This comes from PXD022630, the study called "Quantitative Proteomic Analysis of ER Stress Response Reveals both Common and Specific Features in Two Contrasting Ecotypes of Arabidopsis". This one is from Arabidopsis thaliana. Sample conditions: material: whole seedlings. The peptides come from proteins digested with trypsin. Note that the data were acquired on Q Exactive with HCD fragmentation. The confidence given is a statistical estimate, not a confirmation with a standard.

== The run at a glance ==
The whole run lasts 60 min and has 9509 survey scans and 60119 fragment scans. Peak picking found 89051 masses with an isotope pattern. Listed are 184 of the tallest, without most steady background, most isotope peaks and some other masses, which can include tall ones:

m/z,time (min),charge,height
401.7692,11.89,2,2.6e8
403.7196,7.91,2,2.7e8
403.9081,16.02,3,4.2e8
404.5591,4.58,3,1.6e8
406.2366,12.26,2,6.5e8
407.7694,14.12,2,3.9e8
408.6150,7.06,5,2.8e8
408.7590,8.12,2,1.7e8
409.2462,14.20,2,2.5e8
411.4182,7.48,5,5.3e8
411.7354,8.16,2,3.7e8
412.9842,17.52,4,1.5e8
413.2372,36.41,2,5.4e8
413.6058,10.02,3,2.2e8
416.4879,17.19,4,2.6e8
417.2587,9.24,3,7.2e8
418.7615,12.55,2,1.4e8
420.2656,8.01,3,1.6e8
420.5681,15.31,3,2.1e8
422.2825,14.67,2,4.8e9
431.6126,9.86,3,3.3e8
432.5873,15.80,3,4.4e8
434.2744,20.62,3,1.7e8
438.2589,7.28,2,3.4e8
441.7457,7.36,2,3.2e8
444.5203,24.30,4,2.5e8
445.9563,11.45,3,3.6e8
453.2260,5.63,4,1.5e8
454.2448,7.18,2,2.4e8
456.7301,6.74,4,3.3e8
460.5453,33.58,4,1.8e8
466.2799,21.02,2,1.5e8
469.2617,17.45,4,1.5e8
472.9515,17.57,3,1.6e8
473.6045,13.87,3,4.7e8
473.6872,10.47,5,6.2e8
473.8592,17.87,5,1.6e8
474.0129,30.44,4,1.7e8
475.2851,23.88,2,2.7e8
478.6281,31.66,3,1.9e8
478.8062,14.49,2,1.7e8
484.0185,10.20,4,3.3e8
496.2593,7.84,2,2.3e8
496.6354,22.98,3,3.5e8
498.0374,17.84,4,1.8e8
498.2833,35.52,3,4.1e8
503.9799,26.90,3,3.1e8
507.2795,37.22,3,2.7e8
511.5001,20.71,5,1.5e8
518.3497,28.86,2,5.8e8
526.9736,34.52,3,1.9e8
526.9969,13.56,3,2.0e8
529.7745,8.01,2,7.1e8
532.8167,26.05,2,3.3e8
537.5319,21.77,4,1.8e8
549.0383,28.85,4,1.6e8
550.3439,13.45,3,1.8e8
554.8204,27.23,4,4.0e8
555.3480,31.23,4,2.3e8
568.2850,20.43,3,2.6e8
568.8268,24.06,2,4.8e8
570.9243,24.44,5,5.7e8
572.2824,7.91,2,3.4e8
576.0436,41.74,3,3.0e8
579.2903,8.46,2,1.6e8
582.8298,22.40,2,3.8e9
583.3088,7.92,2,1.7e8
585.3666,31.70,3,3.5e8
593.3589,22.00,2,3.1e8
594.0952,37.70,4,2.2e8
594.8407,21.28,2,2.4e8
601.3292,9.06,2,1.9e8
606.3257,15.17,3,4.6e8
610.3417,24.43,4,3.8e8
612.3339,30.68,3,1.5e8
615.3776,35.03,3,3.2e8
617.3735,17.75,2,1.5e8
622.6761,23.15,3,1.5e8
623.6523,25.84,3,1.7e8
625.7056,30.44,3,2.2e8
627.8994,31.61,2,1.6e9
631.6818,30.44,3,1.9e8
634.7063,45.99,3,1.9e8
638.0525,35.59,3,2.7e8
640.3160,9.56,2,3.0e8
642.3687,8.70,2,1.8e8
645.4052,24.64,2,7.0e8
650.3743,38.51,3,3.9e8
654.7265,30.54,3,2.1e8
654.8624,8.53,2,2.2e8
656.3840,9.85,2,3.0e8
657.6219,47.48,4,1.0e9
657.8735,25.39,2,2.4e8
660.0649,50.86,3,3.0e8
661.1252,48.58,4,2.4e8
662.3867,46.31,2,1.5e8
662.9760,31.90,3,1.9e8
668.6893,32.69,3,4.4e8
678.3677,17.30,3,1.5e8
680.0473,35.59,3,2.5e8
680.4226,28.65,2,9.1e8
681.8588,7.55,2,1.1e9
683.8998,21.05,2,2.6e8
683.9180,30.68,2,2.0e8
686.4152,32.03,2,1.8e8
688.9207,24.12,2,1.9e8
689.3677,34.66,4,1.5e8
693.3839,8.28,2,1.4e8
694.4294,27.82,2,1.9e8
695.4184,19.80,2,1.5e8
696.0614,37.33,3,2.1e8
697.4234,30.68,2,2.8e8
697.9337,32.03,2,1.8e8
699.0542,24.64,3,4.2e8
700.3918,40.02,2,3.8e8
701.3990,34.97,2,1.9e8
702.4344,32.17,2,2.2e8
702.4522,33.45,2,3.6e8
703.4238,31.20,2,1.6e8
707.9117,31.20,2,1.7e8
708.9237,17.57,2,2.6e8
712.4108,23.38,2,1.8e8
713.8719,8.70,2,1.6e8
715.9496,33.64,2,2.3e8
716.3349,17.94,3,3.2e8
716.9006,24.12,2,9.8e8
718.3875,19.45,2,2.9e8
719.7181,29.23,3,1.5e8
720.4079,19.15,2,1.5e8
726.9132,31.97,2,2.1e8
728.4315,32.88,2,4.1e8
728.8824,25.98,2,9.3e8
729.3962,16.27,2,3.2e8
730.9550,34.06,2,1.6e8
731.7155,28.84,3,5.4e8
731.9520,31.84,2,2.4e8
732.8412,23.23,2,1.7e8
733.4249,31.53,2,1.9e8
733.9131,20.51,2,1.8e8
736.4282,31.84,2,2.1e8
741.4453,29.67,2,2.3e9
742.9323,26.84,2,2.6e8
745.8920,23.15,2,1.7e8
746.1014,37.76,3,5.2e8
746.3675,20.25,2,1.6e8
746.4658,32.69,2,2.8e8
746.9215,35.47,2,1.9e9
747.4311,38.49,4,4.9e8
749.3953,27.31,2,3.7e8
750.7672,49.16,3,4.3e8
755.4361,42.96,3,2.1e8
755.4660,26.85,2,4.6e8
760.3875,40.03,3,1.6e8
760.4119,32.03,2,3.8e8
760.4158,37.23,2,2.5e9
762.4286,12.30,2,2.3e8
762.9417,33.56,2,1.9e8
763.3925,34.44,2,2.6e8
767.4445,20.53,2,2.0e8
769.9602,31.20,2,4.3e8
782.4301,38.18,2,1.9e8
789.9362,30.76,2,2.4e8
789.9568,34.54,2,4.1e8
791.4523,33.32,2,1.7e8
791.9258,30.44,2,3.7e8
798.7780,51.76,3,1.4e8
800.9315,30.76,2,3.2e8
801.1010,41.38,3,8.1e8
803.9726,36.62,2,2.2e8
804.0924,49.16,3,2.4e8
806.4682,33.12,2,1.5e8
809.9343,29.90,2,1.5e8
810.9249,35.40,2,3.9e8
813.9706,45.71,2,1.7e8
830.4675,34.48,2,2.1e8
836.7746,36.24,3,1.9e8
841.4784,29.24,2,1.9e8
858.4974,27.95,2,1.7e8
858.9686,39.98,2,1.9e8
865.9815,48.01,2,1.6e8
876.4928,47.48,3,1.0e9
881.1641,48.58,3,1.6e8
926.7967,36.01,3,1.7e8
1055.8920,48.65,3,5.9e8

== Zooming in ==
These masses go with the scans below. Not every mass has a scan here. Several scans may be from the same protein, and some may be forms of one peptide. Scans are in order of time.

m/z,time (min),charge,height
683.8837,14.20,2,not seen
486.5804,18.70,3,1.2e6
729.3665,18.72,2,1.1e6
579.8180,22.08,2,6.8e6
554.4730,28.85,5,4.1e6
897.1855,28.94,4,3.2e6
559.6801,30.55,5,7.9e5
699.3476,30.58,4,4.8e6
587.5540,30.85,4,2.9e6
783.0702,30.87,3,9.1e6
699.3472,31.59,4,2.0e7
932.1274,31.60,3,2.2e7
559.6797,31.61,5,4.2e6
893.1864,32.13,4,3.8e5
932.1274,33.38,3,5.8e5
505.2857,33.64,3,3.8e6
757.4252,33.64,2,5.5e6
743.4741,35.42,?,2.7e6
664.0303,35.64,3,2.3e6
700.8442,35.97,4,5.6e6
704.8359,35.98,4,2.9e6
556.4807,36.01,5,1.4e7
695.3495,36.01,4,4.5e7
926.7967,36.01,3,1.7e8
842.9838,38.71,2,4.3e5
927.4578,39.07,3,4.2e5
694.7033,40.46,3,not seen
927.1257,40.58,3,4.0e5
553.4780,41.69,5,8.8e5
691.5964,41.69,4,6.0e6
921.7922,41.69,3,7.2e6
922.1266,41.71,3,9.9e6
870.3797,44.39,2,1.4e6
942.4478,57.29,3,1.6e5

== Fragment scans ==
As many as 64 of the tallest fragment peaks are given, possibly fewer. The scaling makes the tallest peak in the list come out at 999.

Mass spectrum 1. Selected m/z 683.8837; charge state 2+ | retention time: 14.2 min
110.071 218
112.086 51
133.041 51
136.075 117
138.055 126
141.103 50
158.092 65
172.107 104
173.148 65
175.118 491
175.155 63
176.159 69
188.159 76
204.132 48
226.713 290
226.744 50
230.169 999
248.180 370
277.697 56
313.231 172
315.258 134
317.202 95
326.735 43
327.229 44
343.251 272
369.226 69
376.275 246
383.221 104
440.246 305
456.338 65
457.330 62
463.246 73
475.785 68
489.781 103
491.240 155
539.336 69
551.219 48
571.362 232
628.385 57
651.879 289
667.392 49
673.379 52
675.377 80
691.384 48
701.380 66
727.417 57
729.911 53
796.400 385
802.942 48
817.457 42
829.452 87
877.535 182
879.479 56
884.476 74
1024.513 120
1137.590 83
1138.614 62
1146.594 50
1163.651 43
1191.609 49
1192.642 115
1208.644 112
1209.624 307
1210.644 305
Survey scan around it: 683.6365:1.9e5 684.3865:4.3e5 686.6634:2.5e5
Possible identities:
1) [TMT6plex]-LLDGHNVVDR (confident)
From: Acyl-coenzyme A oxidase 3, peroxisomal (ACX3, P0CZ23)
Ions assigned: 110.071 (imm H), 112.086 (imm R-NH3), 158.092 (y1-NH3), 175.118 (y1), 230.169 (intact tag), 315.258 (a1), 343.251 (b1), 383.221 (b5++), 440.246 (b6++), 456.338 (b2), 489.781 (b7++), 571.362 (b3), 628.385 (b4), 675.377 (prec-NH3++), 796.400 (y7), 879.479 (b6), 1024.513 (y9), 1192.642 (b9)

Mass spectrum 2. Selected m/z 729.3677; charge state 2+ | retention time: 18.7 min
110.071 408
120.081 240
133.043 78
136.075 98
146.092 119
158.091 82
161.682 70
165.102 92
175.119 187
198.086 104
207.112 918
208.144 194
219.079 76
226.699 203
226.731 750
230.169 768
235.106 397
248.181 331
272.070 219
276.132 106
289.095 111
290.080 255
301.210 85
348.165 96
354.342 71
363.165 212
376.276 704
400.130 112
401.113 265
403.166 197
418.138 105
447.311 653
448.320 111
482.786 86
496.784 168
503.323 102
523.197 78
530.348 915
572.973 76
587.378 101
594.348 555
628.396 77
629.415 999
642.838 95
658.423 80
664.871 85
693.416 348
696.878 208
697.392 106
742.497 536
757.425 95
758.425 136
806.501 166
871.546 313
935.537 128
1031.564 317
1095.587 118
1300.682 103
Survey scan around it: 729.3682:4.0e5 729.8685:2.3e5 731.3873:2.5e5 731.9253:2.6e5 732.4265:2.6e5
Possible identities:
1) SFQC[Carbamidomethyl]ELVM[Oxidation]AK[TMT6plex] (confident)
From: Ribulose bisphosphate carboxylase/oxygenase activase, chloroplastic (RCA, P10896)
Ions assigned: 120.081 (imm F), 133.043 (imm C(cam)), 207.112 (a2), 230.169 (intact tag), 235.106 (b2), 363.165 (b3), 376.276 (y1), 400.130 (int QC[Carbamidomethyl]E-H2O), 403.166 (int C[Carbamidomethyl]EL), 418.138 (int QC[Carbamidomethyl]E), 447.311 (y2), 448.320 (y2 isotope), 523.197 (b4), 530.348 (y3-CH4SO), 594.348 (y3), 629.415 (y4-CH4SO), 693.416 (y4), 742.497 (y5-CH4SO), 806.501 (y5), 871.546 (y6-CH4SO), 935.537 (y6), 1031.564 (y7-CH4SO)

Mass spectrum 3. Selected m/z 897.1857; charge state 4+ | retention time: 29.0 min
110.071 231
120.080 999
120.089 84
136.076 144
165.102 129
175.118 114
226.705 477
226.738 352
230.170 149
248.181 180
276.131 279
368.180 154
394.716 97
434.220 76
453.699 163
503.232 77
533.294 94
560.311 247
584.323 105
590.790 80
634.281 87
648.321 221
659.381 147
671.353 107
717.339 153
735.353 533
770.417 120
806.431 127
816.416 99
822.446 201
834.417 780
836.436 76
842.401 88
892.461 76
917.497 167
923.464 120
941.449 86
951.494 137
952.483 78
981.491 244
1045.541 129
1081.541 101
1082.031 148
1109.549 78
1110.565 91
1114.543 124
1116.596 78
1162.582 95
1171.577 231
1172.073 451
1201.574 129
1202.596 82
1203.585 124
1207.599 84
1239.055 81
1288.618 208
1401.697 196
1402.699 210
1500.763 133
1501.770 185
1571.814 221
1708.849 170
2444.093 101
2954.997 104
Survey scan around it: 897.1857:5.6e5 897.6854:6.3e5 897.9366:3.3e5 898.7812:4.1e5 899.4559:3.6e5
Possible identities:
1) [TMT6plex]-GM[Oxidation]VDSVFQAPM[Oxidation]GTGTHHAVLSSYEYVSQGLR (confident)
From: Ribulose bisphosphate carboxylase/oxygenase activase, chloroplastic (RCA, P10896)
Ions assigned: 110.071 (imm H), 120.080 (imm F), 136.076 (imm Y), 175.118 (y1), 230.170 (intact tag), 276.131 (int FQ), 434.220 (b2), 533.294 (b3), 560.311 (y5), 584.323 (b4-CH4SO), 648.321 (b4), 659.381 (y6), 671.353 (b5-CH4SO), 717.339 (b5-H2O), 735.353 (b5), 770.417 (b6-CH4SO), 806.431 (a6), 816.416 (b6-H2O), 822.446 (y7), 834.417 (b6), 917.497 (b7-CH4SO), 923.464 (y16++), 951.494 (y8), 952.483 (y8 isotope), 981.491 (b7), 1045.541 (b8-CH4SO), 1081.541 (y20++), 1082.031 (y20++ isotope), 1109.549 (b8), 1110.565 (b8 isotope), 1114.543 (y9), 1116.596 (b9-CH4SO), 1162.582 (b9-H2O), 1171.577 (y22-CH4SO++), 1172.073 (y22-CH4SO++ isotope), 1201.574 (y10), 1202.596 (y10 isotope), 1203.585 (y22++), 1288.618 (y11), 1401.697 (y12), 1402.699 (y12 isotope), 1500.763 (y13), 1501.770 (y13 isotope), 1571.814 (y14), 1708.849 (y15)

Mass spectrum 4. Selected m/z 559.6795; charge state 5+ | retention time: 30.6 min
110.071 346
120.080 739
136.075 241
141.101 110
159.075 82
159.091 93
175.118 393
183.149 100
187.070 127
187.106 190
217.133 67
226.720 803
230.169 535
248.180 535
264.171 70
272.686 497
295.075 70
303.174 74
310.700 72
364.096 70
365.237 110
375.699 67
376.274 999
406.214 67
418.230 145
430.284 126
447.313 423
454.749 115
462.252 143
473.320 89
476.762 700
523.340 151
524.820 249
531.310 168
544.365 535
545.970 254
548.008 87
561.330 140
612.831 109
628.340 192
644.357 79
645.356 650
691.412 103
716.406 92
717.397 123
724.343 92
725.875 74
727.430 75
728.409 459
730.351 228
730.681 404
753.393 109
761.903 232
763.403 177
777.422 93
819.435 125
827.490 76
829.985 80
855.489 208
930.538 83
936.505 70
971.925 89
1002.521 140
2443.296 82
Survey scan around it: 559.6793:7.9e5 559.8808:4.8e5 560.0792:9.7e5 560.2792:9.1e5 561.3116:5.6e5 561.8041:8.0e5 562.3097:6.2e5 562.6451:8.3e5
Possible identities:
1) [TMT6plex]-MGINPIM[Oxidation]M[Oxidation]SAGELESGNAGEPAK[TMT6plex] (probable)
From: Ribulose bisphosphate carboxylase/oxygenase activase, chloroplastic (RCA, P10896)
Ions assigned: 230.169 (intact tag), 264.171 (y3-NH3++), 272.686 (y3++), 376.274 (y1), 418.230 (b2), 430.284 (y2-NH3), 447.313 (y2), 531.310 (b3), 544.365 (y3), 628.340 (b4-NH3), 645.356 (b4), 827.490 (a6), 855.489 (b6), 1002.521 (b7)

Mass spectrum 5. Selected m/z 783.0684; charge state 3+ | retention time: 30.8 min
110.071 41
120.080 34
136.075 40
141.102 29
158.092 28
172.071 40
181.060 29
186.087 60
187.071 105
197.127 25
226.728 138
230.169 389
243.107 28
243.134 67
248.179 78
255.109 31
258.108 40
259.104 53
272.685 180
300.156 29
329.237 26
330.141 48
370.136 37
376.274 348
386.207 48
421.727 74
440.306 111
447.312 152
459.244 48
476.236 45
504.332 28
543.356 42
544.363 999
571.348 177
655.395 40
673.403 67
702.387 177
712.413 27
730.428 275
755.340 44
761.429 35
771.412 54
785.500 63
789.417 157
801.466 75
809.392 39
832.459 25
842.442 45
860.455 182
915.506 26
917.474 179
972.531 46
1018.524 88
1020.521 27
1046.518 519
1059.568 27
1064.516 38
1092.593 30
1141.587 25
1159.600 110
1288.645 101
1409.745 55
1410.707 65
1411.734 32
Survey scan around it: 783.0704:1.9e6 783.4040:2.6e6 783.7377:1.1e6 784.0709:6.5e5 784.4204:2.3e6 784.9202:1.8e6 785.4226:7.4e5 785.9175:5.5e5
Compared with scan 4, this peptide measures about 447.18 Da lighter. Recurring here: scan 4's y1, y2, y3 and y3++.
Possible identities:
1) [TMT6plex]-PIMMSAGELESGNAGEPAK[TMT6plex] (confident)
From: Ribulose bisphosphate carboxylase/oxygenase activase, chloroplastic (RCA, P10896)
Ions assigned: 158.092 (int NA-CO), 172.071 (int GN), 186.087 (int NA), 187.071 (int GE), 230.169 (intact tag), 243.107 (int GNA), 243.134 (int EL), 258.108 (int AGE), 259.104 (int SGN), 272.685 (y3++), 300.156 (int GEL), 330.141 (int SGNA), 376.274 (y1), 440.306 (b2), 447.312 (y2), 543.356 (a3), 544.363 (y3), 571.348 (b3), 655.395 (y4-H2O), 673.403 (y4), 702.387 (b4), 712.413 (y5-H2O), 730.428 (y5), 761.429 (a5), 771.412 (b5-H2O), 789.417 (b5), 801.466 (y6), 832.459 (a6), 842.442 (b6-H2O), 860.455 (b6), 915.506 (y7), 917.474 (b7), 972.531 (y8), 1018.524 (a8), 1046.518 (b8), 1059.568 (y9), 1141.587 (b9-H2O), 1159.600 (b9), 1288.645 (b10)

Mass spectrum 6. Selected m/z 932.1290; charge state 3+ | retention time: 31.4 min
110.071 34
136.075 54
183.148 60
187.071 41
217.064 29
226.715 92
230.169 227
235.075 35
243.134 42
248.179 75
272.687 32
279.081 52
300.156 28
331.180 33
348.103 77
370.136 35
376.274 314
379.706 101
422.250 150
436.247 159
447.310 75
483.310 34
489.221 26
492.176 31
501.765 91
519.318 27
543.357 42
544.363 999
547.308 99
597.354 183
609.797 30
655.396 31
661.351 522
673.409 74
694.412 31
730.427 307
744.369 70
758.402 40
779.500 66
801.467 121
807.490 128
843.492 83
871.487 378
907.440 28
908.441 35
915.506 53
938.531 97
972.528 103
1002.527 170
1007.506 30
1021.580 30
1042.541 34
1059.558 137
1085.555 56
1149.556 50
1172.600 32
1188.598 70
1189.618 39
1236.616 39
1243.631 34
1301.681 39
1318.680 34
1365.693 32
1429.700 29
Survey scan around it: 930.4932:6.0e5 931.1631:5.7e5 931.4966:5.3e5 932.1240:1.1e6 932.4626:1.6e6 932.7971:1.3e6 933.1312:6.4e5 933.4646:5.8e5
Same neutral mass as scan 4, at another charge. A modification may sit on another residue here, which would move the fragments between the two sites. Shared peaks include that scan's b7, y1, y2, y3 and y3++.
Possible identities:
1) [TMT6plex]-M[Oxidation]GINPIMM[Oxidation]SAGELESGNAGEPAK[TMT6plex] (confident)
From: Ribulose bisphosphate carboxylase/oxygenase activase, chloroplastic (RCA, P10896)
Ions assigned: 187.071 (int GE), 217.064 (int M[Oxidation]S-H2O), 230.169 (intact tag), 235.075 (int M[Oxidation]S), 243.134 (int EL), 272.687 (y3++), 279.081 (int MM[Oxidation]), 300.156 (int GEL), 376.274 (y1), 447.310 (y2), 483.310 (b3-CH4SO), 489.221 (int PIMM[Oxidation]), 519.318 (a3), 544.363 (y3), 547.308 (b3), 597.354 (b4-CH4SO), 655.396 (y4-H2O), 661.351 (b4), 673.409 (y4), 694.412 (b5-CH4SO), 730.427 (y5), 744.369 (y13++), 758.402 (b5), 801.467 (y6), 807.490 (b6-CH4SO), 843.492 (a6), 871.487 (b6), 915.506 (y7), 938.531 (b7-CH4SO), 972.528 (y8), 1002.527 (b7), 1042.541 (y9-NH3), 1059.558 (y9), 1085.555 (b8-CH4SO), 1149.556 (b8), 1172.600 (b9-CH4SO), 1188.598 (y10), 1189.618 (y10 isotope), 1243.631 (b10-CH4SO), 1301.681 (y11), 1429.700 (b12-CH4SO)

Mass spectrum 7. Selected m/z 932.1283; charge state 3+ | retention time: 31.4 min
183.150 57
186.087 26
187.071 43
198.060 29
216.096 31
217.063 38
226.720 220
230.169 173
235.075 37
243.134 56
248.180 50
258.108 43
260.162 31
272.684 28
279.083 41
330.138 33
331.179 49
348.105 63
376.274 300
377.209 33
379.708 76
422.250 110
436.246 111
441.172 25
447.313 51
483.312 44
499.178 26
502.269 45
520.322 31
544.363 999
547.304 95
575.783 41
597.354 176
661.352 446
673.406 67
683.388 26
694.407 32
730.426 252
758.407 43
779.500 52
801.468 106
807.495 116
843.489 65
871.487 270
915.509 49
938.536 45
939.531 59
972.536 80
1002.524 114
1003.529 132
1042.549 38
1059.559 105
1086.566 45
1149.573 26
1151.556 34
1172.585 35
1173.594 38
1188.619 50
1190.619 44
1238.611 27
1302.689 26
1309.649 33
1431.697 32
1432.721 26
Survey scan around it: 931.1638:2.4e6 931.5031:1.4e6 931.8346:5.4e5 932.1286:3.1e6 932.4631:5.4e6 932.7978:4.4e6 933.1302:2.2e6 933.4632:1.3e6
Same neutral mass as scan 4, in a different charge state. A modification may sit on another residue here, which would move the fragments between the two sites. Recurring here: that scan's b7, y1, y2, y3 and y3++.
Possible identities:
1) [TMT6plex]-M[Oxidation]GINPIMM[Oxidation]SAGELESGNAGEPAK[TMT6plex] (probable)
From: Ribulose bisphosphate carboxylase/oxygenase activase, chloroplastic (RCA, P10896)
Ions assigned: 186.087 (int NA), 187.071 (int GE), 216.096 (int SAG), 217.063 (int M[Oxidation]S-H2O), 230.169 (intact tag), 235.075 (int M[Oxidation]S), 243.134 (int EL), 258.108 (int AGE), 272.684 (y3++), 279.083 (int MM[Oxidation]), 330.138 (int SGNA), 376.274 (y1), 377.209 (b1), 447.313 (y2), 483.312 (b3-CH4SO), 544.363 (y3), 547.304 (b3), 597.354 (b4-CH4SO), 661.352 (b4), 673.406 (y4), 694.407 (b5-CH4SO), 730.426 (y5), 758.407 (b5), 801.468 (y6), 807.495 (b6-CH4SO), 843.489 (a6), 871.487 (b6), 915.509 (y7), 938.536 (b7-CH4SO), 972.536 (y8), 1002.524 (b7), 1003.529 (b7 isotope), 1042.549 (y9-NH3), 1059.559 (y9), 1149.573 (b8), 1172.585 (y21-NH3++), 1188.619 (y10)

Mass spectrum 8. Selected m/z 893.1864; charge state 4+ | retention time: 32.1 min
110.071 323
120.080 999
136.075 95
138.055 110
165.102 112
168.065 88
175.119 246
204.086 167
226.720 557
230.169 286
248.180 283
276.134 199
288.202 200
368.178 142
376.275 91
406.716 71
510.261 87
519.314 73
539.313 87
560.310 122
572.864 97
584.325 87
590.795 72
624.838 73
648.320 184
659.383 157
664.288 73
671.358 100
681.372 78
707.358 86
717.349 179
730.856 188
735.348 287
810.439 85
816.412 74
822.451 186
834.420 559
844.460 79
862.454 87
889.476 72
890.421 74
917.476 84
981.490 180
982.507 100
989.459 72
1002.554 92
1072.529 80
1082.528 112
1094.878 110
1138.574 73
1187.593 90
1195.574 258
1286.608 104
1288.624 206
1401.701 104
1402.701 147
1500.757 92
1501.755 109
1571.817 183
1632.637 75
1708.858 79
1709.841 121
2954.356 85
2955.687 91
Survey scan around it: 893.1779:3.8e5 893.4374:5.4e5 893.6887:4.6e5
Compared with scan 3, the neutral mass is about 16.00 Da lighter. Recurring here: that scan's y5, y6, y7, y11, y12, y13, y14 and y15. Moved by the same mass, divided by the ion's charge: scan 3's y22++ to 1195.574.
Possible identities:
1) [TMT6plex]-GM[Oxidation]VDSVFQAPMGTGTHHAVLSSYEYVSQGLR (confident)
From: Ribulose bisphosphate carboxylase/oxygenase activase, chloroplastic (RCA, P10896)
Ions assigned: 110.071 (imm H), 120.080 (imm F), 136.075 (imm Y), 175.119 (y1), 230.169 (intact tag), 276.134 (int FQ), 288.202 (y2), 560.310 (y5), 584.325 (b4-CH4SO), 648.320 (b4), 659.383 (y6), 671.358 (b5-CH4SO), 707.358 (a5), 717.349 (b5-H2O), 735.348 (b5), 816.412 (b6-H2O), 822.451 (y7), 834.420 (b6), 981.490 (b7), 982.507 (b7 isotope), 1072.529 (y20-H2O++), 1195.574 (y22++), 1286.608 (y24-NH3++), 1288.624 (y11), 1401.701 (y12), 1402.701 (y12 isotope), 1500.757 (y13), 1501.755 (y13 isotope), 1571.817 (y14), 1708.858 (y15), 1709.841 (y15 isotope)

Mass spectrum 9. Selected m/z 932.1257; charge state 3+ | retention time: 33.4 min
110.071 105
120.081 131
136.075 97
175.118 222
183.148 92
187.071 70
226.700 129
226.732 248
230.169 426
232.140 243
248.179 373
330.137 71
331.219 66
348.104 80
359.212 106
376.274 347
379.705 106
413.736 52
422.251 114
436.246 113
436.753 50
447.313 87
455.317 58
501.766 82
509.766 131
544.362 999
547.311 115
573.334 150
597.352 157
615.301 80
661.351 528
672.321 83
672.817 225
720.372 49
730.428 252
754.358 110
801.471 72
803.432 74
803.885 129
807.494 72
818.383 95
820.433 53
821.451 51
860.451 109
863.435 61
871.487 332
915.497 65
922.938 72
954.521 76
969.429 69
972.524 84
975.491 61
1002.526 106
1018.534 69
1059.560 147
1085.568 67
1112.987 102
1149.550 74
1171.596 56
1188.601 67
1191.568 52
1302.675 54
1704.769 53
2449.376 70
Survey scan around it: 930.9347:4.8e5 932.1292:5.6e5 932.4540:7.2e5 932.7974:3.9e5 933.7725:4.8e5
The same neutral mass as scan 4, in a different charge state, but 3 min later. A modification may sit on another residue here, which would move the fragments between the two sites. Shared peaks include that scan's b7, y1, y2 and y3.
Possible identities:
1) [TMT6plex]-M[Oxidation]GINPIMM[Oxidation]SAGELESGNAGEPAK[TMT6plex] (possible)
2) [TMT6plex]-M[Oxidation]GINPIM[Oxidation]MSAGELESGNAGEPAK[TMT6plex] (possible)
From: Ribulose bisphosphate carboxylase/oxygenase activase, chloroplastic (RCA, P10896)
Ions assigned under the best match: 230.169 (intact tag), 330.137 (int SGNA), 376.274 (y1), 447.313 (y2), 544.362 (y3), 547.311 (b3), 597.352 (b4-CH4SO), 661.351 (b4), 730.428 (y5), 801.471 (y6), 807.494 (b6-CH4SO), 871.487 (b6), 915.497 (y7), 954.521 (y8-H2O), 972.524 (y8), 1002.526 (b7), 1059.560 (y9), 1085.568 (b8-CH4SO), 1149.550 (b8), 1188.601 (y10)

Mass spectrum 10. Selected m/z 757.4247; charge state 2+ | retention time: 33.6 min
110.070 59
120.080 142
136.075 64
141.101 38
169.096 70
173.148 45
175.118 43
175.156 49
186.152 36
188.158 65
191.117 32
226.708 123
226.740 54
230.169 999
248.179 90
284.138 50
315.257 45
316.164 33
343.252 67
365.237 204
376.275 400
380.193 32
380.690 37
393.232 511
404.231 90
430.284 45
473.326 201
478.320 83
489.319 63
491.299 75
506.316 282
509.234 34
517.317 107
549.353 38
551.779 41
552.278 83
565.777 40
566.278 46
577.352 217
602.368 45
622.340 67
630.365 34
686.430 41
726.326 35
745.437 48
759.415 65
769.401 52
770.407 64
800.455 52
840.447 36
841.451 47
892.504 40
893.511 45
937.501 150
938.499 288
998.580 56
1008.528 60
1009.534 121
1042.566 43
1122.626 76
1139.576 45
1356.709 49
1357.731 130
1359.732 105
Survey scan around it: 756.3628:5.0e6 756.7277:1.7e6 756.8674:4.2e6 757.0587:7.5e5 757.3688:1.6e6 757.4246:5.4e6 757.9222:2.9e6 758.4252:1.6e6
Possible identities:
1) [TMT6plex]-YIAPAFMDK[TMT6plex] (confident)
From: Ribulose bisphosphate carboxylase/oxygenase activase, chloroplastic (RCA, P10896)
Ions assigned: 120.080 (imm F), 136.075 (imm Y), 230.169 (intact tag), 316.164 (int PAF), 365.237 (a1), 376.275 (y1), 393.232 (b1), 478.320 (a2), 491.299 (y2), 506.316 (b2), 549.353 (a3), 577.352 (b3), 622.340 (y3), 745.437 (b5), 769.401 (y4), 840.447 (y5), 892.504 (b6), 937.501 (y6), 1008.528 (y7)

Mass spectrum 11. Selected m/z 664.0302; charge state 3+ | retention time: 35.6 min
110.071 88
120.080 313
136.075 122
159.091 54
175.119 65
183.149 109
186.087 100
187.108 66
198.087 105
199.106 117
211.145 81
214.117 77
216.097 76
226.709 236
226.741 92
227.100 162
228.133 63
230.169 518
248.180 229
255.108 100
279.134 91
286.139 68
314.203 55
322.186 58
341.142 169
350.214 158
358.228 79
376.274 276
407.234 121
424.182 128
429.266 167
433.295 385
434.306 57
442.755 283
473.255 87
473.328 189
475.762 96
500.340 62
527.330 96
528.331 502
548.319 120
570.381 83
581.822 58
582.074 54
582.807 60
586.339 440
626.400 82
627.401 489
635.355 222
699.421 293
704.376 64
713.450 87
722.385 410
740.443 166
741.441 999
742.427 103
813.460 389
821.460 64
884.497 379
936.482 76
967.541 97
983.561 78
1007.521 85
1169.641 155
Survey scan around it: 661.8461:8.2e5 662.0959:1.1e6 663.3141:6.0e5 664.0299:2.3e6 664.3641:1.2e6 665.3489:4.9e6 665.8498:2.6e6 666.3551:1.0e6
Possible identities:
1) [TMT6plex]-ENLLNAVADVSSDGK[TMT6plex] (confident)
From: Acyl-coenzyme A oxidase 3, peroxisomal (ACX3, P0CZ23)
Ions assigned: 230.169 (intact tag), 286.139 (int VAD), 376.274 (y1), 433.295 (y2), 434.306 (y2 isotope), 473.255 (b2), 548.319 (y3), 586.339 (b3), 635.355 (y4), 699.421 (b4), 704.376 (y5-H2O), 722.385 (y5), 813.460 (b5), 821.460 (y6), 884.497 (b6), 936.482 (y7), 983.561 (b7), 1007.521 (y8), 1169.641 (b9)

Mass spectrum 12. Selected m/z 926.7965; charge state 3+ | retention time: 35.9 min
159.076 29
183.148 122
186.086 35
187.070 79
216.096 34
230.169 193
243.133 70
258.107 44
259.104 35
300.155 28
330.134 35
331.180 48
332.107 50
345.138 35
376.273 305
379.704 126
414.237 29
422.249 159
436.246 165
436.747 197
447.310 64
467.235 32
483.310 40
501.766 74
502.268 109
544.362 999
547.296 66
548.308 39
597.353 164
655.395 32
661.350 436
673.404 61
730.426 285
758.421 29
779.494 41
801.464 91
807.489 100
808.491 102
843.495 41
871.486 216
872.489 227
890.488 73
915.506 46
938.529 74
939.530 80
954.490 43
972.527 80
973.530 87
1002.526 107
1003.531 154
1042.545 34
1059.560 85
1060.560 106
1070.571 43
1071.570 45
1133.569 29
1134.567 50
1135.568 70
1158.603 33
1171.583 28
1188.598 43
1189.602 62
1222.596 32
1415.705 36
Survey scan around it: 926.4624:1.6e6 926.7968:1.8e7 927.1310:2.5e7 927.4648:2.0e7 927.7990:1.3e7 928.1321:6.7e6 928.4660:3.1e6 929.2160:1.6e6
Relative to scan 4, the neutral mass is about 15.99 Da lighter. The peaks in common include scan 4's b7, y1, y2 and y3.
Possible identities:
1) [TMT6plex]-M[Oxidation]GINPIMMSAGELESGNAGEPAK[TMT6plex] (confident)
From: Ribulose bisphosphate carboxylase/oxygenase activase, chloroplastic (RCA, P10896)
Ions assigned: 159.076 (int SA), 186.086 (int NA), 187.070 (int GE), 216.096 (int SAG), 230.169 (intact tag), 243.133 (int EL), 258.107 (int AGE), 259.104 (int SGN), 300.155 (int GEL), 330.134 (int SGNA), 345.138 (int SAGE), 376.273 (y1), 447.310 (y2), 483.310 (b3-CH4SO), 544.362 (y3), 597.353 (b4-CH4SO), 655.395 (y4-H2O), 661.350 (b4), 673.404 (y4), 730.426 (y5), 801.464 (y6), 807.489 (b6-CH4SO), 808.491 (b6-CH4SO isotope), 843.495 (a6), 871.486 (b6), 872.489 (b6 isotope), 915.506 (y7), 938.529 (b7-CH4SO), 939.530 (b7-CH4SO isotope), 972.527 (y8), 973.530 (y8 isotope), 1002.526 (b7), 1059.560 (y9), 1060.560 (y9 isotope), 1133.569 (b8), 1171.583 (y10-NH3), 1188.598 (y10), 1189.602 (y10 isotope)

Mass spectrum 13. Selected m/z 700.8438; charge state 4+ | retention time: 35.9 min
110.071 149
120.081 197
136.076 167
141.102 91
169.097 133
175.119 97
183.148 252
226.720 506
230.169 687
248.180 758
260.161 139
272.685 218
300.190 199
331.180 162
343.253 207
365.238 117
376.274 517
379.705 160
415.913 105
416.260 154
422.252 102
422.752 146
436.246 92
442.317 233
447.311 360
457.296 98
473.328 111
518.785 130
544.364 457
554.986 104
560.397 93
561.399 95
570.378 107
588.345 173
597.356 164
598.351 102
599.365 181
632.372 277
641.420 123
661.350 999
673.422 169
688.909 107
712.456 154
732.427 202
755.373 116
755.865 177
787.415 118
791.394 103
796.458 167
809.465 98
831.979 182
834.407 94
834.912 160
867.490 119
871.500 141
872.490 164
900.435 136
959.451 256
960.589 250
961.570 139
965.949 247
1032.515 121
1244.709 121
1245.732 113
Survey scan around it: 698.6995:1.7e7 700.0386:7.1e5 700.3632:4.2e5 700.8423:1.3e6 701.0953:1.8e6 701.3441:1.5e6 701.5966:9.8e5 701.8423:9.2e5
Possible identities:
1) [TMT6plex]-M[Oxidation]GINPIMMSAGELESGNAGEPAK[TMT6plex] + a sodium ion in place of a proton (+21.982 Da) (site open) (possible)
From: Ribulose bisphosphate carboxylase/oxygenase activase, chloroplastic (RCA, P10896), if the peptide is right
Ions assigned: 230.169 (intact tag), 272.685 (y3++), 376.274 (y1), 447.311 (y2), 544.364 (y3), 597.356 (b4-CH4SO), 598.351 (b4-CH4SO isotope), 661.350 (b4), 673.422 (y4), 755.373 (y13++), 755.865 (y13++ isotope), 834.407 (y15++), 834.912 (y15++ isotope), 871.500 (b6)

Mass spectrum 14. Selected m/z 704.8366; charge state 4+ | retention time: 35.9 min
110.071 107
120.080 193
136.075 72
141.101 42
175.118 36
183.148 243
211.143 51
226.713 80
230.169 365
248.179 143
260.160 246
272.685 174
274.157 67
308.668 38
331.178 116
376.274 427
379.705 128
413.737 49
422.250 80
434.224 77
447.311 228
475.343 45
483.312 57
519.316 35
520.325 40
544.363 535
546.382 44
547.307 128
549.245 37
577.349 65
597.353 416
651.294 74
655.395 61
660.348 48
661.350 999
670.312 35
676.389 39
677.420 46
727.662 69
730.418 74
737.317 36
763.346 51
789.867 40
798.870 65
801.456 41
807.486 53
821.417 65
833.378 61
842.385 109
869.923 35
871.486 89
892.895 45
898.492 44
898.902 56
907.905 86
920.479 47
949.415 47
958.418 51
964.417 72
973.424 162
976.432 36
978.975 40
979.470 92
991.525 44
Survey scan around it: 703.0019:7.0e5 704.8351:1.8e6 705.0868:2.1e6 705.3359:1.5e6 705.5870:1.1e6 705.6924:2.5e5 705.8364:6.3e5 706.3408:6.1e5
Against scan 6, this peptide measures about 21.95 Da heavier. Shared peaks include that scan's b3, b4, b6, y1, y2, y3, y3++ and y6.
Possible identities:
1) [TMT6plex]-M[Oxidation]GINPIMMSAGELESGNAGEPAK[TMT6plex] with a calcium ion in place of two protons (+37.947 Da) (unlocalised) (probable)
From: Ribulose bisphosphate carboxylase/oxygenase activase, chloroplastic (RCA, P10896)
Ions assigned: 183.148 (int PI-CO), 211.143 (int PI), 230.169 (intact tag), 272.685 (y3++), 376.274 (y1), 434.224 (b2), 447.311 (y2), 483.312 (b3-CH4SO), 519.316 (a3), 544.363 (y3), 547.307 (b3), 597.353 (b4-CH4SO), 655.395 (y4-H2O), 661.350 (b4), 670.312 (y11++), 763.346 (y13++), 789.867 (y14-H2O++), 798.870 (y14++), 801.456 (y6), 807.486 (b6-CH4SO), 833.378 (y15-H2O++), 842.385 (y15++), 871.486 (b6), 898.902 (y16-H2O++), 907.905 (y16++), 964.417 (y17-H2O++), 973.424 (y17++)

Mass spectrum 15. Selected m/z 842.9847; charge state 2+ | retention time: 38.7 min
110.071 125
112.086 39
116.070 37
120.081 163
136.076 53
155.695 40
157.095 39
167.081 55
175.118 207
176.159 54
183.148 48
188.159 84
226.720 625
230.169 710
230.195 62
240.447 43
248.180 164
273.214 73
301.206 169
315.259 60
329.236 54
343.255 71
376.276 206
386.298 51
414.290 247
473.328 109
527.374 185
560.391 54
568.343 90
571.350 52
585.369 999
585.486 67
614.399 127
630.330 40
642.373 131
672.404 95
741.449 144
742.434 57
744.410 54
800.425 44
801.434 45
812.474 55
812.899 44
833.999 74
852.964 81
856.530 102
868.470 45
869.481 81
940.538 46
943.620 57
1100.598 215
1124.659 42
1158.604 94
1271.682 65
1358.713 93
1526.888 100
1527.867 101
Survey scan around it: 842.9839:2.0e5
Possible identities:
1) [TMT6plex]-ALISLEEDPSLLR (confident)
From: Acyl-coenzyme A oxidase 3, peroxisomal (ACX3, P0CZ23) (or a close relative)
Ions assigned: 112.086 (imm R-NH3), 175.118 (y1), 230.169 (intact tag), 273.214 (a1), 301.206 (b1), 386.298 (a2), 414.290 (b2), 527.374 (b3), 568.343 (y5-NH3), 585.369 (y5), 614.399 (b4), 856.530 (b6), 1100.598 (b8), 1158.604 (y10), 1271.682 (y11)

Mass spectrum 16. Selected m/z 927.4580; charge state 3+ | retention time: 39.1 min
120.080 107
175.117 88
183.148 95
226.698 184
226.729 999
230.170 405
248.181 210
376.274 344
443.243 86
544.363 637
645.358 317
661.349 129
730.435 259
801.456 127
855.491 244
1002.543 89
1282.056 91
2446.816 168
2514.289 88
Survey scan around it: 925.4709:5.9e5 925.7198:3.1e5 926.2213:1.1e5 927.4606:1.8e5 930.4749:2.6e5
Possible identities:
1) [TMT6plex]-MGINPIM[Oxidation]MSAGELESGN[Deamidated]AGEPAK[TMT6plex] isolated at M+1 (probable)
From: Ribulose bisphosphate carboxylase/oxygenase activase, chloroplastic (RCA, P10896)
Ions assigned: 230.170 (intact tag), 376.274 (y1), 544.363 (y3), 645.358 (b4), 730.435 (y5), 801.456 (y6), 855.491 (b6), 1002.543 (b7)

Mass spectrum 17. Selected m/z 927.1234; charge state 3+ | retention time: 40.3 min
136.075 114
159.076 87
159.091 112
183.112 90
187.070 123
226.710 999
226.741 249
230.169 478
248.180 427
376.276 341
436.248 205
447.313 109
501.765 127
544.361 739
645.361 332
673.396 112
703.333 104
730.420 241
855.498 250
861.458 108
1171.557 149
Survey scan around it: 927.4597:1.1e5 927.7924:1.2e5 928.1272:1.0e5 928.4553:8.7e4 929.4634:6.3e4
Against scan 12, the neutral mass is about 0.98 Da heavier. Recurring here: that scan's y1, y2, y3, y4 and y5.
Possible identities:
1) [TMT6plex]-MGINPIM[Oxidation]MSAGELESGN[Deamidated]AGEPAK[TMT6plex] (probable)
From: Ribulose bisphosphate carboxylase/oxygenase activase, chloroplastic (RCA, P10896)
Ions assigned: 159.076 (int SA), 187.070 (int GE), 230.169 (intact tag), 376.276 (y1), 447.313 (y2), 544.361 (y3), 645.361 (b4), 673.396 (y4), 730.420 (y5), 855.498 (b6), 1171.557 (y10-H2O)

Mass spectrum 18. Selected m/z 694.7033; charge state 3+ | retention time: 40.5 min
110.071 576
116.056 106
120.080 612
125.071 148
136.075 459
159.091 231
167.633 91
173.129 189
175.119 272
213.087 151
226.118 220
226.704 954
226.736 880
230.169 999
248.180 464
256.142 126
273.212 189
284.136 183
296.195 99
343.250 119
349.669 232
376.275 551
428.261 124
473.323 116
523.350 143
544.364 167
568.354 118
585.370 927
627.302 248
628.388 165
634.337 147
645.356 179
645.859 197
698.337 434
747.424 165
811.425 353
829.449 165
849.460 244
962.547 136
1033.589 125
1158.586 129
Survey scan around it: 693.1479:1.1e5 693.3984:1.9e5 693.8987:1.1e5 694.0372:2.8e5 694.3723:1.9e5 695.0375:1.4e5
Relative to scan 15, this peptide measures about 397.13 Da heavier. Recurring here: scan 15's y1, y5 and y10. Shifted by that mass: scan 15's b1 to 698.337 (b4 here), b2 to 811.425 (b5 here).
Possible identities:
1) [TMT6plex]-SM[Oxidation]YALISLEEDPSLLR (probable)
From: Acyl-coenzyme A oxidase 3, peroxisomal (ACX3, P0CZ23) (or a close relative)
Ions assigned: 136.075 (imm Y), 175.119 (y1), 230.169 (intact tag), 568.354 (y5-NH3), 585.370 (y5), 627.302 (b3), 634.337 (b4-CH4SO), 698.337 (b4), 747.424 (b5-CH4SO), 811.425 (b5), 829.449 (y7), 1158.586 (y10)

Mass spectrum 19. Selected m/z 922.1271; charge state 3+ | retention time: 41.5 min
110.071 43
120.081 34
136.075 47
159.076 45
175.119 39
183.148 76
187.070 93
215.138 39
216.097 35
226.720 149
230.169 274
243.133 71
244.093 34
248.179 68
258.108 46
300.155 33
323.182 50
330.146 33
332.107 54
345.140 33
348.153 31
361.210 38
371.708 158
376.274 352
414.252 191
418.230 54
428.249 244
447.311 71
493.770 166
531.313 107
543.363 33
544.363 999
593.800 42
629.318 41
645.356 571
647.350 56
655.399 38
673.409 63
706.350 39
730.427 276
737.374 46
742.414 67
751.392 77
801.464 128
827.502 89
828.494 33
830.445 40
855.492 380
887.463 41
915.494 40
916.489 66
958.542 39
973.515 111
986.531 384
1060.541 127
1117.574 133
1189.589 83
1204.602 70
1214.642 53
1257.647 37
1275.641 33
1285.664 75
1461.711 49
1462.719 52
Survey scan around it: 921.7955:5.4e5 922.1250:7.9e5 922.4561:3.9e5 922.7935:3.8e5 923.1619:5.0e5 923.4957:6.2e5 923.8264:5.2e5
Possible identities:
1) [TMT6plex]-MGINPIMMSAGELESGN[Deamidated]AGEPAK[TMT6plex] isolated at M+1 (probable)
From: Ribulose bisphosphate carboxylase/oxygenase activase, chloroplastic (RCA, P10896)
Ions assigned: 159.076 (int SA), 187.070 (int GE), 215.138 (int EL-CO), 216.097 (int SAG), 230.169 (intact tag), 243.133 (int EL), 244.093 (int GN[Deamidated]A), 258.108 (int AGE), 300.155 (int GEL), 345.140 (int SAGE), 361.210 (b1), 376.274 (y1), 418.230 (b2), 447.311 (y2), 531.313 (b3), 544.363 (y3), 645.356 (b4), 655.399 (y4-H2O), 673.409 (y4), 730.427 (y5), 742.414 (b5), 801.464 (y6), 827.502 (a6), 828.494 (a6 isotope), 855.492 (b6), 916.489 (y7), 958.542 (a7), 973.515 (y8), 986.531 (b7), 1060.541 (y9), 1117.574 (b8), 1189.589 (y10), 1204.602 (b9), 1275.641 (b10), 1461.711 (b12), 1462.719 (b12 isotope)

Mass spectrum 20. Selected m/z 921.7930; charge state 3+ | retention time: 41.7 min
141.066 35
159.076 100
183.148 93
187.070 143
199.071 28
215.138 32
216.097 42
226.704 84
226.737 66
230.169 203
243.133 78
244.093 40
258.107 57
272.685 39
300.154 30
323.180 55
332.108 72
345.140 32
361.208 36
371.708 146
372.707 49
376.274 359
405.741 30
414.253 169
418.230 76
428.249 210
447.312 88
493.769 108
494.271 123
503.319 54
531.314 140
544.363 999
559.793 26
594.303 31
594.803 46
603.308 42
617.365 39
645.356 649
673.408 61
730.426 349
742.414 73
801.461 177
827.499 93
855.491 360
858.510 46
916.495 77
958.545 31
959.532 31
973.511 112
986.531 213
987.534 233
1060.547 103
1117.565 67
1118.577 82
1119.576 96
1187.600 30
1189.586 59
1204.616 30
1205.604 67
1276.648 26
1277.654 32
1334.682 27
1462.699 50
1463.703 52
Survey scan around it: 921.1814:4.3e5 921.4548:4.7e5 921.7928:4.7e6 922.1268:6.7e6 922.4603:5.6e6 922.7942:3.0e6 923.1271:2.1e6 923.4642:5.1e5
Compared with scan 17, this peptide measures about 15.99 Da lighter. Shared peaks include scan 17's b4, b6, y1, y2, y3, y4 and y5.
Possible identities:
1) [TMT6plex]-MGINPIMMSAGELESGN[Deamidated]AGEPAK[TMT6plex] (confident)
From: Ribulose bisphosphate carboxylase/oxygenase activase, chloroplastic (RCA, P10896)
Ions assigned: 141.066 (int SA-H2O), 159.076 (int SA), 187.070 (int GE), 215.138 (int EL-CO), 216.097 (int SAG), 230.169 (intact tag), 243.133 (int EL), 244.093 (int GN[Deamidated]A), 258.107 (int AGE), 272.685 (y3++), 300.154 (int GEL), 345.140 (int SAGE), 361.208 (b1), 376.274 (y1), 418.230 (b2), 447.312 (y2), 503.319 (a3), 531.314 (b3), 544.363 (y3), 617.365 (a4), 645.356 (b4), 673.408 (y4), 730.426 (y5), 742.414 (b5), 801.461 (y6), 827.499 (a6), 855.491 (b6), 916.495 (y7), 958.545 (a7), 973.511 (y8), 986.531 (b7), 987.534 (b7 isotope), 1060.547 (y9), 1117.565 (b8), 1118.577 (b8 isotope), 1119.576 (b8 2nd isotope), 1189.586 (y10)

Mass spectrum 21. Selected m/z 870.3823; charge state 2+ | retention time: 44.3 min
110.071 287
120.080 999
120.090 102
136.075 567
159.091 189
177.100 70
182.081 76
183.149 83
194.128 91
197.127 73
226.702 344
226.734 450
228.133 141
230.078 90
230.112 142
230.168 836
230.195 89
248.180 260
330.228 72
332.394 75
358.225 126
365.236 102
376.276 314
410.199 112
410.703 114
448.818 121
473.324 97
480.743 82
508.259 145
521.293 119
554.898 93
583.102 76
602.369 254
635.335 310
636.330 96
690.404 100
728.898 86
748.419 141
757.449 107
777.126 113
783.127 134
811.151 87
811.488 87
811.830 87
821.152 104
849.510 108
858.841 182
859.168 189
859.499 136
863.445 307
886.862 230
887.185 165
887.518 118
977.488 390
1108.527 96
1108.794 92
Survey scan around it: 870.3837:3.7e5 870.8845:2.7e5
Possible identities:
1) [TMT6plex]-QYNLDNMMDGFY (confident)
From: Ribulose bisphosphate carboxylase/oxygenase activase, chloroplastic (RCA, P10896)
Ions assigned: 120.080 (imm F), 136.075 (imm Y), 182.081 (y1), 230.168 (intact tag), 358.225 (b1), 521.293 (b2), 635.335 (b3), 636.330 (b3 isotope), 748.419 (b4), 863.445 (b5), 977.488 (b6), 1108.527 (b7)

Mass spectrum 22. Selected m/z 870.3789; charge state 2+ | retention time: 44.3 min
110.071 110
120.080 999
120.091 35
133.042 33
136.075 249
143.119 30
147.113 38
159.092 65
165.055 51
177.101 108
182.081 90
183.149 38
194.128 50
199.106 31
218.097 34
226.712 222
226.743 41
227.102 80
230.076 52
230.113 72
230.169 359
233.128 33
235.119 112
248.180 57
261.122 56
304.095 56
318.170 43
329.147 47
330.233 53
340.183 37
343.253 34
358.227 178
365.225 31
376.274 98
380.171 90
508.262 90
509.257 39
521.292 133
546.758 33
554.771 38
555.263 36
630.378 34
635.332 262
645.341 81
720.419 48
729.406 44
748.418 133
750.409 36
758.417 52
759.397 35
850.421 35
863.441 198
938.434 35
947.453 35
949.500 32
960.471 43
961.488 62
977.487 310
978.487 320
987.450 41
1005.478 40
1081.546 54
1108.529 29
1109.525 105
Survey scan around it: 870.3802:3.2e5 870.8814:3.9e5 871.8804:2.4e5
Same precursor as scan 21 and at about the same time. The peaks in common include scan 21's b1, b2, b3, b4, b5, b6, b7 and y1.
Possible identities:
1) [TMT6plex]-QYNLDNMMDGFY (confident)
From: Ribulose bisphosphate carboxylase/oxygenase activase, chloroplastic (RCA, P10896)
Ions assigned: 120.080 (imm F), 136.075 (imm Y), 182.081 (y1), 230.076 (int DN), 230.169 (intact tag), 304.095 (int MDG), 329.147 (y2), 330.233 (a1), 358.227 (b1), 521.292 (b2), 635.332 (b3), 720.419 (a4), 748.418 (b4), 863.441 (b5), 949.500 (a6), 960.471 (b6-NH3), 977.487 (b6), 978.487 (b6 isotope), 1108.529 (b7)

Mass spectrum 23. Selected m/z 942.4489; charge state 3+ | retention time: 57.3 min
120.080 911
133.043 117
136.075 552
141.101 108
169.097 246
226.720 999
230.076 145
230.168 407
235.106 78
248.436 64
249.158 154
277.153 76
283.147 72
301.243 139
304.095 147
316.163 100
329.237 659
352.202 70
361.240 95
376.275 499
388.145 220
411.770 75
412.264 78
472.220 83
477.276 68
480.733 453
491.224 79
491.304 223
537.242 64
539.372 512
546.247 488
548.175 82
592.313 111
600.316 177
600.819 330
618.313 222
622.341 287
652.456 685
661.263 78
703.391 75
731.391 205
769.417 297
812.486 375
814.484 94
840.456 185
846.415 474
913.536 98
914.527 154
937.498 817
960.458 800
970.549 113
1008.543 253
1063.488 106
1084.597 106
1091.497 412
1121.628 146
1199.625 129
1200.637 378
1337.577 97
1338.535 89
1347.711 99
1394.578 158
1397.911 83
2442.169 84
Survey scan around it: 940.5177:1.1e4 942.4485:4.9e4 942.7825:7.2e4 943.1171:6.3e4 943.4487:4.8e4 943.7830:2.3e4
Against scan 10, the neutral mass is about 1311.49 Da heavier. Recurring here: that scan's y1, y2, y3, y4, y5, y6 and y7.
Possible identities:
1) [TMT6plex]-QYN[Ammonia-loss]LDNMMDGFYIAPAFMDK[TMT6plex] (possible)
2) [TMT6plex]-Q[Ammonia-loss]YNLDNMMDGFYIAPAFMDK[TMT6plex] (unlikely)
From: Ribulose bisphosphate carboxylase/oxygenase activase, chloroplastic (RCA, P10896), if the peptide is right
Ions assigned under the best match: 120.080 (imm F), 136.075 (imm Y), 141.101 (int AP-CO), 169.097 (int AP), 230.076 (int DN), 230.168 (intact tag), 249.158 (int YI-CO), 277.153 (int YI), 304.095 (int MDG), 316.163 (int PAF), 376.275 (y1), 491.304 (y2), 600.316 (b3-H2O), 618.313 (b3), 622.341 (y3), 703.391 (a4), 731.391 (b4), 769.417 (y4), 840.456 (y5), 846.415 (b5), 937.498 (y6), 960.458 (b6), 1008.543 (y7), 1091.497 (b7), 1121.628 (y8), 1337.577 (b9), 1394.578 (b10)

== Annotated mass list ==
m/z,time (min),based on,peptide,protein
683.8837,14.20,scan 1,[TMT6plex]-LLDGHNVVDR,ACX3
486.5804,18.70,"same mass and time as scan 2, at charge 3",SFQC[Carbamidomethyl]ELVM[Oxidation]AK[TMT6plex],RCA
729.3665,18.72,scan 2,SFQC[Carbamidomethyl]ELVM[Oxidation]AK[TMT6plex],RCA
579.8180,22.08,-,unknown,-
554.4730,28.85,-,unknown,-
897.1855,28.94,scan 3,[TMT6plex]-GM[Oxidation]VDSVFQAPM[Oxidation]GTGTHHAVLSSYEYVSQGLR,RCA
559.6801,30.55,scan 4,[TMT6plex]-MGINPIM[Oxidation]M[Oxidation]SAGELESGNAGEPAK[TMT6plex],RCA
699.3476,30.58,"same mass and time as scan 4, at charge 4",[TMT6plex]-MGINPIM[Oxidation]M[Oxidation]SAGELESGNAGEPAK[TMT6plex],RCA
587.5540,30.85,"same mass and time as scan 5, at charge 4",[TMT6plex]-PIMMSAGELESGNAGEPAK[TMT6plex],RCA
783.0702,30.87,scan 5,[TMT6plex]-PIMMSAGELESGNAGEPAK[TMT6plex],RCA
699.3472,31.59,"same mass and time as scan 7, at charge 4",[TMT6plex]-M[Oxidation]GINPIMM[Oxidation]SAGELESGNAGEPAK[TMT6plex],RCA
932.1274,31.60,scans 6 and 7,[TMT6plex]-M[Oxidation]GINPIMM[Oxidation]SAGELESGNAGEPAK[TMT6plex],RCA
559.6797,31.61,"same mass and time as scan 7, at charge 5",[TMT6plex]-M[Oxidation]GINPIMM[Oxidation]SAGELESGNAGEPAK[TMT6plex],RCA
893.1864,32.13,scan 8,[TMT6plex]-GM[Oxidation]VDSVFQAPMGTGTHHAVLSSYEYVSQGLR,RCA
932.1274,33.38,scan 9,[TMT6plex]-M[Oxidation]GINPIMM[Oxidation]SAGELESGNAGEPAK[TMT6plex] (site uncertain),RCA
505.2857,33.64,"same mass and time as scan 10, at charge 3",[TMT6plex]-YIAPAFMDK[TMT6plex],RCA
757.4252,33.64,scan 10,[TMT6plex]-YIAPAFMDK[TMT6plex],RCA
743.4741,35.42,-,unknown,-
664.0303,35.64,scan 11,[TMT6plex]-ENLLNAVADVSSDGK[TMT6plex],ACX3
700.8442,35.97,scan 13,[TMT6plex]-M[Oxidation]GINPIMMSAGELESGNAGEPAK[TMT6plex] + a sodium ion in place of a proton (+21.982 Da) (site open) (only a guess),"RCA, if the peptide is right"
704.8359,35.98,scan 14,"[TMT6plex]-M[Oxidation]GINPIMMSAGELESGNAGEPAK[TMT6plex], carrying a calcium ion in place of two protons (+37.947 Da) at an undetermined site",RCA
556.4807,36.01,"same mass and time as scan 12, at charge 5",[TMT6plex]-M[Oxidation]GINPIMMSAGELESGNAGEPAK[TMT6plex],RCA
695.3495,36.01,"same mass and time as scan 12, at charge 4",[TMT6plex]-M[Oxidation]GINPIMMSAGELESGNAGEPAK[TMT6plex],RCA
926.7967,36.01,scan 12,[TMT6plex]-M[Oxidation]GINPIMMSAGELESGNAGEPAK[TMT6plex],RCA
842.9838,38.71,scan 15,[TMT6plex]-ALISLEEDPSLLR,ACX3 (or a close relative)
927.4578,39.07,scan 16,[TMT6plex]-MGINPIM[Oxidation]MSAGELESGN[Deamidated]AGEPAK[TMT6plex] isolated at M+1,RCA
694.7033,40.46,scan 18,[TMT6plex]-SM[Oxidation]YALISLEEDPSLLR,ACX3 (or a close relative)
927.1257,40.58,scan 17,[TMT6plex]-MGINPIM[Oxidation]MSAGELESGN[Deamidated]AGEPAK[TMT6plex],RCA
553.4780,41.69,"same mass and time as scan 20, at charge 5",[TMT6plex]-MGINPIMMSAGELESGN[Deamidated]AGEPAK[TMT6plex],RCA
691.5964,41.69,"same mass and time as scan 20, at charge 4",[TMT6plex]-MGINPIMMSAGELESGN[Deamidated]AGEPAK[TMT6plex],RCA
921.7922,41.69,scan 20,[TMT6plex]-MGINPIMMSAGELESGN[Deamidated]AGEPAK[TMT6plex],RCA
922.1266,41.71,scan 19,[TMT6plex]-MGINPIMMSAGELESGN[Deamidated]AGEPAK[TMT6plex] isolated at M+1,RCA
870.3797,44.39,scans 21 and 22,[TMT6plex]-QYNLDNMMDGFY,RCA
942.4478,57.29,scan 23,[TMT6plex]-QYN[Ammonia-loss]LDNMMDGFYIAPAFMDK[TMT6plex] (uncertain),"RCA, if the peptide is right"

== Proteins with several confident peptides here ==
- Scans 1, 11, 15 and 18: 4 peptides of Acyl-coenzyme A oxidase 3, peroxisomal (ACX3, P0CZ23). These scans cover residues 56-65, 299-313 and 603-618 of its 675 residues. 2 of the peptides could also come from a close relative.
- Scans 2, 3, 4, 5, 6, 7, 8, 9, 10, 12, 14, 16, 17, 19, 20, 21 and 22: 6 peptides of Ribulose bisphosphate carboxylase/oxygenase activase, chloroplastic (RCA, P10896). These scans cover residues 90-140 and 172-204 of its 474 residues. Scans 13 and 23 may belong here too.